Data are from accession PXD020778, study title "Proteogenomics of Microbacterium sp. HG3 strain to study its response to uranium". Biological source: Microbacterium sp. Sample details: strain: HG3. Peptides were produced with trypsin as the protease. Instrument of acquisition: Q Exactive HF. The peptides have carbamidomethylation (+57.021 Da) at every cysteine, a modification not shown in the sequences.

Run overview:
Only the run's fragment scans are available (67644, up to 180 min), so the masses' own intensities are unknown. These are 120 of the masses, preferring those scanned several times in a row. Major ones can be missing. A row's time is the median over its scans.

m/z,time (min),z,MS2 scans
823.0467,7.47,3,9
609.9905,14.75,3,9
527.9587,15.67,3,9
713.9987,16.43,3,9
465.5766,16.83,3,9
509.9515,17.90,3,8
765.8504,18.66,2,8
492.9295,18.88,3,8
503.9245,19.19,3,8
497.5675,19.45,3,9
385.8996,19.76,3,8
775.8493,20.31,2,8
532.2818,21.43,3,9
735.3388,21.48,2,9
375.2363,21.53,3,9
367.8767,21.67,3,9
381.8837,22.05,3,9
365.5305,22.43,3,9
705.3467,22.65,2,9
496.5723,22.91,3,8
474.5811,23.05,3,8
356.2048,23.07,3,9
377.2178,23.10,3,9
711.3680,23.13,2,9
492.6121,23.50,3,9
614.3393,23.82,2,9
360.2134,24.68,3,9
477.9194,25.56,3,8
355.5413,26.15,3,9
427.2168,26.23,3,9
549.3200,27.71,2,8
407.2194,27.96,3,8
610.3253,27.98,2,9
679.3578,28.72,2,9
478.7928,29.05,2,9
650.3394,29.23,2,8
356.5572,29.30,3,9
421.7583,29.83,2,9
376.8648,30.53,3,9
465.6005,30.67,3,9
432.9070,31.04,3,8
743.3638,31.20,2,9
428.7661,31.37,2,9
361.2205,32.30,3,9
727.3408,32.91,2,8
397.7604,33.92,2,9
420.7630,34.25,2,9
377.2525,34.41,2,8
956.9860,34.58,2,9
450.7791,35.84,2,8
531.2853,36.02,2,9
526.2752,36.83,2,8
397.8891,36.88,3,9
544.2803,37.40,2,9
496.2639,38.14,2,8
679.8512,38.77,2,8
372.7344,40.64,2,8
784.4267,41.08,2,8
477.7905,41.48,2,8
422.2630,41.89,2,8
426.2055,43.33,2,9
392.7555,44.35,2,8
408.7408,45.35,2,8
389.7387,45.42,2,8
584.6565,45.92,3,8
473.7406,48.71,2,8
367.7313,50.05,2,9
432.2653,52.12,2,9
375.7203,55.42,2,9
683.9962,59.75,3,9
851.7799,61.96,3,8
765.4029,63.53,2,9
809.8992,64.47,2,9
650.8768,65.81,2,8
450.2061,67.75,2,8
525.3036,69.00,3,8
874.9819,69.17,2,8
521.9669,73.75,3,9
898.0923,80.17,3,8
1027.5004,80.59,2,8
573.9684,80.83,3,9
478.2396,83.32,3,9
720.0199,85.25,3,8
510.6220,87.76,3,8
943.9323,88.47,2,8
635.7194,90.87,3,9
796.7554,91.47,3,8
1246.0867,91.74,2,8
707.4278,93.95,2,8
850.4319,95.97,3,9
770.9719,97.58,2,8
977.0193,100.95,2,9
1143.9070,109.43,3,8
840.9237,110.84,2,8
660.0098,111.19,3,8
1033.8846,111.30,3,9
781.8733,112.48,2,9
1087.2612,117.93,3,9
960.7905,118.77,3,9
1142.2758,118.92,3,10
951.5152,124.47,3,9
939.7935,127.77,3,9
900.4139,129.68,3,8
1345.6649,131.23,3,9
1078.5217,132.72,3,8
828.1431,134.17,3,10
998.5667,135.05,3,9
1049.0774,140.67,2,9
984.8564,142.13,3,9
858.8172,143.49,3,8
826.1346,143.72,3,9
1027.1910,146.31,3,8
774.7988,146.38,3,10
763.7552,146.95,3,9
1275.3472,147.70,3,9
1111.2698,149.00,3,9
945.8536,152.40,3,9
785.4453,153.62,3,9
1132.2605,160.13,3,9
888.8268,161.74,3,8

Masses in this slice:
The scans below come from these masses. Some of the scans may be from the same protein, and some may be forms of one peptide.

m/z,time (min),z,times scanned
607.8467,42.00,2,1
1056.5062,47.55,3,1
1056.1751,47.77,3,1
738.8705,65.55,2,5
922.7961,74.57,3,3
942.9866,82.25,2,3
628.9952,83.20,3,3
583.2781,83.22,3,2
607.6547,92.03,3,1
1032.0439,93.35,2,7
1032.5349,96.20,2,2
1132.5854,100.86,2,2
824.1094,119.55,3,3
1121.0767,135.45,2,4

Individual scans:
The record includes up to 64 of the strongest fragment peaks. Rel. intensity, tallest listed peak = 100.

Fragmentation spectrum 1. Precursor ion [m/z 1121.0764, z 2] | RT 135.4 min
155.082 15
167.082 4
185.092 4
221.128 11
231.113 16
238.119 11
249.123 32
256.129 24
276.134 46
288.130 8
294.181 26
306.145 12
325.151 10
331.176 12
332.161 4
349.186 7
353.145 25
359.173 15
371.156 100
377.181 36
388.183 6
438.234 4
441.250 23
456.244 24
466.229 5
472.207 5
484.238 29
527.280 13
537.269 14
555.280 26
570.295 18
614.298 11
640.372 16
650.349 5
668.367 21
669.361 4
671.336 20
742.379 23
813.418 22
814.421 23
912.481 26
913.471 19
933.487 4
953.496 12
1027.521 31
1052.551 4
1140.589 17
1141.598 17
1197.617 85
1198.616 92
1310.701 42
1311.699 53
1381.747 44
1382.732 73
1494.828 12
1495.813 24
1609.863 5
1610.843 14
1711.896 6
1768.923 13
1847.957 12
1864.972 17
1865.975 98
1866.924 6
Possible peptides:
1) AGFTPGTDIALGLDVAATEFFK: 0.99
Protein: Phosphopyruvate hydratase (eno, A0ACD4B373, Microbacterium maritypicum)
Fragment annotation:
mz,ion
238.119,int. TPG-H2O
256.129,int. TPG
276.134,b(3)
294.181,y(2)
306.145,int. GFT
349.186,a(4)
359.173,b(4)-H2O
371.156,int. PGTD
377.181,b(4)
441.250,y(3)
484.238,int. PGTDI
555.280,int. PGTDIA
570.295,y(4)
614.298,b(7)-H2O
671.336,y(5)
742.379,y(6)
813.418,y(7)
814.421,y(7) isotope
912.481,y(8)
1027.521,y(9)
1140.589,y(10)
1141.598,y(10) isotope
1197.617,y(11)
1198.616,y(11) isotope
1310.701,y(12)
1311.699,y(12) isotope
1381.747,y(13)
1494.828,y(14)
1609.863,y(15)
1847.957,y(18)-NH3
1864.972,y(18)

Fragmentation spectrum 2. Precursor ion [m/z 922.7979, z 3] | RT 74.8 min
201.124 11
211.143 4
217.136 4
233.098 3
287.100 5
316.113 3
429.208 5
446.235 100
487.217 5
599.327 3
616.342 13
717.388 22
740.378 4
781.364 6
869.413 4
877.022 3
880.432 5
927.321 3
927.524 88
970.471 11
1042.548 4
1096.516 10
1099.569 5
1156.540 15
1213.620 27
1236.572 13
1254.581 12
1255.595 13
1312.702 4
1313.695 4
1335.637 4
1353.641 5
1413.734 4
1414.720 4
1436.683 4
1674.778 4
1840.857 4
Possible peptides:
1) MLNGLHDVTDGTVTVNGDPITGIPSSR: 0.99
Fragment annotation:
mz,ion
201.124,int. VT
211.143,int. PI
217.136,a(2)
287.100,int. NGD
429.208,y(4)-NH3
446.235,y(4)
616.342,y(6)
717.388,y(7)
781.364,b(7)
880.432,b(8)
927.524,y(9)
1042.548,y(10)
1096.516,b(10)
1099.569,y(11)
1213.620,y(12)
1236.572,b(12)-H2O
1254.581,b(12)
1255.595,b(12) isotope
1312.702,y(13)
1313.695,y(13) isotope
1335.637,b(13)-H2O
1353.641,b(13)
1413.734,y(14)
1436.683,b(14)-H2O

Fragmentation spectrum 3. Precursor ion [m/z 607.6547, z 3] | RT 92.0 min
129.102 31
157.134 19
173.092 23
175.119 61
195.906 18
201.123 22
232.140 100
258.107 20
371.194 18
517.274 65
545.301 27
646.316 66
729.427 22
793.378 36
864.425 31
Possible peptides:
1) TAIQDIGVRAFEAVDGR at M+3: 0.60
2) TAIQ[Deamidated]DIGVRAFEAVDGR at M+2: 0.30
Fragment annotation (first sequence):
mz,ion
173.092,b(2)
175.119,y(1)
232.140,y(2)
517.274,y(5)
646.316,y(6)
793.378,y(7)
864.425,y(8)

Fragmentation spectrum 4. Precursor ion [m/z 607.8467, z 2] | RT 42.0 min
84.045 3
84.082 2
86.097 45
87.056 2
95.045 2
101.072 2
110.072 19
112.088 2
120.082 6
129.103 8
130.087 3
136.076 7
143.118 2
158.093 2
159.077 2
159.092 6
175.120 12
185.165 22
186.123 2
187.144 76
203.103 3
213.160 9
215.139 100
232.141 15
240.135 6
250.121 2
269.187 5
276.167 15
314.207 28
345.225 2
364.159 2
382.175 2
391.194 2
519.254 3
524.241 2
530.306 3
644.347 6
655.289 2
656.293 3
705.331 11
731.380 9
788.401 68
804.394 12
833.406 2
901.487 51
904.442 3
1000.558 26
Possible peptides:
1) TLVLGSNGQLGR: 0.99
Fragment annotation:
mz,ion
84.045,imm(Q-NH3)
86.097,imm(L/I)
87.056,imm(N)
101.072,imm(Q)
112.088,imm(R-NH3)
158.093,y(1)-NH3
175.120,y(1)
185.165,int. LV-CO
187.144,a(2)
213.160,int. LV
215.139,b(2)
232.141,y(2)
314.207,b(3)
345.225,y(3)
530.306,y(5)
644.347,y(6)
731.380,y(7)
788.401,y(8)
901.487,y(9)
1000.558,y(10)

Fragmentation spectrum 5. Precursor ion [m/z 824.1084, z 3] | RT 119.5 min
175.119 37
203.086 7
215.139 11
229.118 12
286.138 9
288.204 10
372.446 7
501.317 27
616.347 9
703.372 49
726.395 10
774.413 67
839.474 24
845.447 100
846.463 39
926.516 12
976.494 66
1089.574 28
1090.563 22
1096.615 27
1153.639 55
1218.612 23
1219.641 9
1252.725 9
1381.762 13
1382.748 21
Possible peptides:
1) AGLLHAYLSGLGVEIMAASDNVLR: 0.99
Protein: mannose-6-phosphate isomerase (manA, A0AAD3X4H6, Microbacterium maritypicum)
Fragment annotation:
mz,ion
175.119,y(1)
203.086,int. MA
229.118,int. VE
286.138,int. GVE
288.204,y(2)
501.317,y(4)
616.347,y(5)
703.372,y(6)
726.395,b(7)
774.413,y(7)
839.474,b(8)
845.447,y(8)
926.516,b(9)
976.494,y(9)
1089.574,y(10)
1096.615,b(11)
1153.639,b(12)
1218.612,y(11)
1252.725,b(13)
1381.762,b(14)

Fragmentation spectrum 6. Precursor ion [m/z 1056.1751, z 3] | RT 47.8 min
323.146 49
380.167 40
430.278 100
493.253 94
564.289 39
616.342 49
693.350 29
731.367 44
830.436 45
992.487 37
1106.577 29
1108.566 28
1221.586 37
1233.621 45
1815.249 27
Possible peptides:
1) AGGHGIAQATQLQGKEM[Oxidation]SYNNYVDADAALR at M+1: 0.90
Fragment annotation:
mz,ion
323.146,b(4)
380.167,b(5)
430.278,y(4)
493.253,b(6)
564.289,b(7)
616.342,y(6)
731.367,y(7)
830.436,y(8)
992.487,b(11)
1221.586,y(11)

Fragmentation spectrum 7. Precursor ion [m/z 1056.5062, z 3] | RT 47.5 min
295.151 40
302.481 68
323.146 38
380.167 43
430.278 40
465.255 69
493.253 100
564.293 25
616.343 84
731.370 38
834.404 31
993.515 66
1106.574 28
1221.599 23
Possible peptides:
1) AGGHGIAQATQLQGKEM[Oxidation]SYNNYVDADAALR at M+2: 0.50
2) AGGHGIAQATQ[Deamidated]LQGKEM[Oxidation]SYNNYVDADAALR at M+1: 0.15
3) AGGHGIAQ[Deamidated]ATQLQGKEM[Oxidation]SYNNYVDADAALR at M+1: 0.15
4) another sequence or form: 0.20
Fragment annotation (first sequence):
mz,ion
295.151,a(4)
323.146,b(4)
380.167,b(5)
430.278,y(4)
465.255,a(6)
493.253,b(6)
564.293,b(7)
616.343,y(6)
731.370,y(7)
993.515,y(9)
1221.599,y(11)

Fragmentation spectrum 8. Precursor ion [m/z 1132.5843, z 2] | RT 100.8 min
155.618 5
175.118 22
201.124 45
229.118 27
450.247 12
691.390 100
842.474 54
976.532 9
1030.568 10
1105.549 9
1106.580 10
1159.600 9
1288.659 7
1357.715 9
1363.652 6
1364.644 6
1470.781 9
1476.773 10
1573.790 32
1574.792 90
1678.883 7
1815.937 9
Possible peptides:
1) YNQLLRIEEELGDAAVFAGR: 0.90
Protein: Phosphopyruvate hydratase (eno, A0ACD4B373, Microbacterium maritypicum)
Fragment annotation:
mz,ion
175.118,y(1)
450.247,y(4)
691.390,y(7)
976.532,y(10)
1030.568,b(8)
1159.600,b(9)
1288.659,b(10)
1363.652,y(13)
1364.644,y(13) isotope
1573.790,b(13)

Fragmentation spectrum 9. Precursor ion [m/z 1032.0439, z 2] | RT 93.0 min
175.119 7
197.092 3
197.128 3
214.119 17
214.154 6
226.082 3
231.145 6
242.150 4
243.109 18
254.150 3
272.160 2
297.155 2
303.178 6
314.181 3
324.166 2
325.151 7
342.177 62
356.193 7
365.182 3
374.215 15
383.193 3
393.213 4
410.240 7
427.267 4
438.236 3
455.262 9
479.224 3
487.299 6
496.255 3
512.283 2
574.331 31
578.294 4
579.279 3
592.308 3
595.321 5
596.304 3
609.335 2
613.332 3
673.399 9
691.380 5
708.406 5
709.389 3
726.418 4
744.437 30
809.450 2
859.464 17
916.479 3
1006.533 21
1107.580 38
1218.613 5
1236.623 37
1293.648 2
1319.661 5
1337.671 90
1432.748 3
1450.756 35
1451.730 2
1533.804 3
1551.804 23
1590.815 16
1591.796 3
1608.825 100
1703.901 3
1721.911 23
Possible peptides:
1) VNQIGTLTETFDAVSLAQR: 0.99
Protein: Phosphopyruvate hydratase (eno, A0ACD4B373, Microbacterium maritypicum)
Fragment annotation:
mz,ion
175.119,y(1)
197.092,b(2)-NH3
214.119,b(2)
214.154,int. QI-CO
242.150,int. QI
243.109,int. NQ
254.150,int. IGT-H2O
272.160,int. IGT
303.178,y(2)
314.181,a(3)
324.166,b(3)-H2O
325.151,b(3)-NH3
342.177,b(3)
356.193,int. NQI
374.215,y(3)
427.267,a(4)
438.236,b(4)-NH3
455.262,b(4)
487.299,y(4)
512.283,b(5)
574.331,y(5)
595.321,b(6)-H2O
596.304,b(6)-NH3
613.332,b(6)
673.399,y(6)
708.406,b(7)-H2O
709.389,b(7)-NH3
726.418,b(7)
744.437,y(7)
809.450,b(8)-H2O
859.464,y(8)
916.479,y(17)-H2O++
1006.533,y(9)
1107.580,y(10)
1218.613,y(11)-H2O
1236.623,y(11)
1337.671,y(12)
1432.748,y(13)-H2O
1450.756,y(13)
1533.804,y(14)-H2O
1551.804,y(14)
1590.815,y(15)-H2O
1591.796,y(15)-NH3
1608.825,y(15)
1703.901,y(16)-H2O
1721.911,y(16)

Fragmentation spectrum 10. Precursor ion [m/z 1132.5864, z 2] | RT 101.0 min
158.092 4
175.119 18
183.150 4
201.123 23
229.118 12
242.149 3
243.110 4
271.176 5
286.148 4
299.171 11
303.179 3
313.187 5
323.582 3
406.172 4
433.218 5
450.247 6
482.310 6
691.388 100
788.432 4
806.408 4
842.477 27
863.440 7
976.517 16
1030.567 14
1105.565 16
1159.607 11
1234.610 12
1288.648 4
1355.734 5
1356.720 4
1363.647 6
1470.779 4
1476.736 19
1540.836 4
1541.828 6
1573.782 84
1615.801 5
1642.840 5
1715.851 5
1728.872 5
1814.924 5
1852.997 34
Same precursor as scan 8 and at about the same time. Recurring here: scan 8's b(9), b(10), b(13), y(1), y(4), y(7), y(10) and y(13).
Possible peptides:
1) YNQLLRIEEELGDAAVFAGR: 0.99
Protein: Phosphopyruvate hydratase (eno, A0ACD4B373, Microbacterium maritypicum)
Fragment annotation:
mz,ion
158.092,y(1)-NH3
175.119,y(1)
242.149,int. QL
243.110,int. NQ
286.148,y(3)-NH3
303.179,y(3)
406.172,b(3)
433.218,y(4)-NH3
450.247,y(4)
691.388,y(7)
788.432,b(6)
806.408,y(8)
863.440,y(9)
976.517,y(10)
1030.567,b(8)
1105.565,y(11)
1159.607,b(9)
1234.610,y(12)
1288.648,b(10)
1363.647,y(13)
1476.736,y(14)
1573.782,b(13)
1615.801,y(15)-NH3
1715.851,b(15)
1728.872,y(16)-NH3
1814.924,b(16)

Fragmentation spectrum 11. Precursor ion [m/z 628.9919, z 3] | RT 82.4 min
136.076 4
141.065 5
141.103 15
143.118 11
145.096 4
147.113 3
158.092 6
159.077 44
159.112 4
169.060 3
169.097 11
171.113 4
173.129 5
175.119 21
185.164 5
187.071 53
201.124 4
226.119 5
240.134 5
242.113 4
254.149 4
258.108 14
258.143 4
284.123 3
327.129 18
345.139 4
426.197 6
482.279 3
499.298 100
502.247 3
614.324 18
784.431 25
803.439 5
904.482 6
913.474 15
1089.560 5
Possible peptides:
1) DAASVGVTASLEGIDPAGVR: 0.90
Fragment annotation:
mz,ion
141.103,int. PA-CO
143.118,int. GI-CO
158.092,y(1)-NH3
159.077,a(2)
169.060,b(2)-H2O
169.097,int. PA
171.113,int. GI
173.129,int. VT-CO
175.119,y(1)
187.071,b(2)
201.124,int. VT
226.119,int. PAG
240.134,int. ASV-H2O
258.108,b(3)
258.143,int. ASV
284.123,int. DPA
327.129,b(4)-H2O
345.139,b(4)
426.197,b(5)-H2O
499.298,y(5)
614.324,y(6)
784.431,y(8)
913.474,y(9)

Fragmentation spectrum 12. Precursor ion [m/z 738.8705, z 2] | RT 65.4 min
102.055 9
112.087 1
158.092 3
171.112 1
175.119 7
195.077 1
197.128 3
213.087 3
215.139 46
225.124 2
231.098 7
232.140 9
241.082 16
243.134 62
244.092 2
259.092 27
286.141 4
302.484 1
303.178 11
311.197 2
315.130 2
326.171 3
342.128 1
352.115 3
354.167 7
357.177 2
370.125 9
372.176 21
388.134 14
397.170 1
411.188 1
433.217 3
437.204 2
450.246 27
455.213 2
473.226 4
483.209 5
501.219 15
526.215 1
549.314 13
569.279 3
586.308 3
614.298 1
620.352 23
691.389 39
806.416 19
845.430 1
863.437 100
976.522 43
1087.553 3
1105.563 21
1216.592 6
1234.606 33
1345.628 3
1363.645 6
Against scan 8, this peptide measures about 787.43 Da lighter. The peaks in common include scan 8's y(1), y(4), y(7), y(10) and y(13). Moved by the same mass: that scan's b(8) to 243.134 (b(2) here), b(9) to 372.176 (b(3) here), b(10) to 501.219 (b(4) here).
Possible peptides:
1) IEEELGDAAVFAGR: 0.99
Protein: Phosphopyruvate hydratase (eno, A0ACD4B373, Microbacterium maritypicum)
Fragment annotation:
mz,ion
102.055,imm(E)
112.087,imm(R-NH3)
158.092,y(1)-NH3
171.112,int. LG
175.119,y(1)
215.139,a(2)
225.124,b(2)-H2O
231.098,int. EE-CO
232.140,y(2)
241.082,int. EE-H2O
243.134,b(2)
244.092,int. GDA
259.092,int. EE
286.141,int. LGD
303.178,y(3)
315.130,int. GDAA
354.167,b(3)-H2O
357.177,int. LGDA
370.125,int. EEE-H2O
372.176,b(3)
388.134,int. EEE
433.217,y(4)-NH3
450.246,y(4)
473.226,a(4)
483.209,b(4)-H2O
501.219,b(4)
549.314,y(5)
586.308,a(5)
614.298,b(5)
620.352,y(6)
691.389,y(7)
806.416,y(8)
845.430,y(9)-H2O
863.437,y(9)
976.522,y(10)
1087.553,y(11)-H2O
1105.563,y(11)
1216.592,y(12)-H2O
1234.606,y(12)
1345.628,y(13)-H2O
1363.645,y(13)

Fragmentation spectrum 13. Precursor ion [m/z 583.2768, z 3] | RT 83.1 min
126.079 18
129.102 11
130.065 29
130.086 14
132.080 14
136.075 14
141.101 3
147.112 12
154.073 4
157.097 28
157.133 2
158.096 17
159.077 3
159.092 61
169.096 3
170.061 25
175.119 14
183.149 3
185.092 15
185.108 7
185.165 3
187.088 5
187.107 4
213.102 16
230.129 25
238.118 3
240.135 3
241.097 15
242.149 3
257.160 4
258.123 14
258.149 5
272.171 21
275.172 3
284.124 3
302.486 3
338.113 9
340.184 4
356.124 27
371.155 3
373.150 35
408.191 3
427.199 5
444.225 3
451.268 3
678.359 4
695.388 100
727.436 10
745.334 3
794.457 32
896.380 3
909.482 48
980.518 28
Possible peptides: not identified
Some peaks fit a peptide that may have been co-isolated: WADVPFYLR (2+), giving y(1) 175.119, b(2) 258.123, b(3) 373.150, y(3) 451.268, y(5) 695.388, y(6) 794.457, y(7) 909.482, y(8) 980.518

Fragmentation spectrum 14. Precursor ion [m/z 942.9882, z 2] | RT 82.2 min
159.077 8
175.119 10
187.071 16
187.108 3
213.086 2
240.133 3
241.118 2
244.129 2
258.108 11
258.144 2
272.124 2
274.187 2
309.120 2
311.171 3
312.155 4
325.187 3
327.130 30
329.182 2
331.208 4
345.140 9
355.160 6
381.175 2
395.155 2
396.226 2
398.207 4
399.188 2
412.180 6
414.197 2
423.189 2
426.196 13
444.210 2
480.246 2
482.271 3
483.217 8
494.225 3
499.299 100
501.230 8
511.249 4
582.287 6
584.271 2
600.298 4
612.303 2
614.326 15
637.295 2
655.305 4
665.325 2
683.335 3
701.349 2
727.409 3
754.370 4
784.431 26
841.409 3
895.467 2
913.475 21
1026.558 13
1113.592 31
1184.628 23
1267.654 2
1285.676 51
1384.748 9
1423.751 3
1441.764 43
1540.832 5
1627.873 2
Same neutral mass as scan 11, at another charge and at about the same time. Recurring here: that scan's b(2), b(3), b(4), y(1), y(5), y(6), y(8) and y(9).
Possible peptides:
1) DAASVGVTASLEGIDPAGVR: 0.99
Fragment annotation:
mz,ion
159.077,a(2)
175.119,y(1)
187.071,b(2)
187.108,int. SV
213.086,int. DP
240.133,int. ASV-H2O
244.129,int. SVG
258.108,b(3)
258.144,int. ASV
274.187,y(2)
325.187,int. PAGV
327.130,b(4)-H2O
329.182,int. AASV
331.208,y(3)
345.140,b(4)
426.196,b(5)-H2O
444.210,b(5)
482.271,y(5)-NH3
483.217,b(6)-H2O
499.299,y(5)
501.230,b(6)
582.287,b(7)-H2O
600.298,b(7)
614.326,y(6)
683.335,b(8)-H2O
701.349,b(8)
727.409,y(7)
754.370,b(9)-H2O
784.431,y(8)
841.409,b(10)-H2O
895.467,y(9)-H2O
913.475,y(9)
1026.558,y(10)
1113.592,y(11)
1184.628,y(12)
1267.654,y(13)-H2O
1285.676,y(13)
1384.748,y(14)
1423.751,y(15)-H2O
1441.764,y(15)
1540.832,y(16)
1627.873,y(17)

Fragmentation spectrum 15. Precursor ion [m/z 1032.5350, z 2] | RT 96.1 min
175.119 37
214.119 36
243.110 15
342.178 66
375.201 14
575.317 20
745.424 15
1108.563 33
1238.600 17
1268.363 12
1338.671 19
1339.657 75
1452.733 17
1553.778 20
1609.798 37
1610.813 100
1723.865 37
Compared with scan 9, this peptide measures about 0.98 Da heavier. The peaks in common include scan 9's b(2), b(3) and y(1). Moved by the same mass: that scan's y(3) to 375.201, y(5) to 575.317, y(7) to 745.424, y(10) to 1108.563, y(12) to 1338.671.
Possible peptides:
1) VNQIGTLTETFDAVSLAQ[Deamidated]R: 0.98
Protein: Phosphopyruvate hydratase (eno, A0ACD4B373, Microbacterium maritypicum)
Fragment annotation:
mz,ion
175.119,y(1)
214.119,b(2)
243.110,int. NQ
342.178,b(3)
375.201,y(3)
575.317,y(5)
745.424,y(7)
1108.563,y(10)
1338.671,y(12)
1609.798,y(15)

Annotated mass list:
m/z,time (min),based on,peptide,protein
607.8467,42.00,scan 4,TLVLGSNGQLGR,-
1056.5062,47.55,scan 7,AGGHGIAQATQLQGKEM[Oxidation]SYNNYVDADAALR at M+2 (uncertain),-
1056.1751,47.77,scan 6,AGGHGIAQATQLQGKEM[Oxidation]SYNNYVDADAALR at M+1,-
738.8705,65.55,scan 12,IEEELGDAAVFAGR,eno
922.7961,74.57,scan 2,MLNGLHDVTDGTVTVNGDPITGIPSSR,-
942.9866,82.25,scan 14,DAASVGVTASLEGIDPAGVR,-
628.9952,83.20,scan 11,DAASVGVTASLEGIDPAGVR,-
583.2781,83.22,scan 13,unknown,-
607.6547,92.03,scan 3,TAIQDIGVRAFEAVDGR at M+3 (uncertain),-
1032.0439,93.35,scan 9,VNQIGTLTETFDAVSLAQR,eno
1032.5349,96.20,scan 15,VNQIGTLTETFDAVSLAQ[Deamidated]R,eno
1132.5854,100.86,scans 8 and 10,YNQLLRIEEELGDAAVFAGR,eno
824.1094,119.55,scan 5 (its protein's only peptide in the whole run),AGLLHAYLSGLGVEIMAASDNVLR,manA (rests on one peptide)
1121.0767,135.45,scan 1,AGFTPGTDIALGLDVAATEFFK,eno

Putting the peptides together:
- Scans 1, 8, 9, 10, 12 and 15: 4 peptides of Phosphopyruvate hydratase (eno, A0ACD4B373, Microbacterium maritypicum). These scans cover residues 229-250, 336-354 and 399-418 of its 426 residues.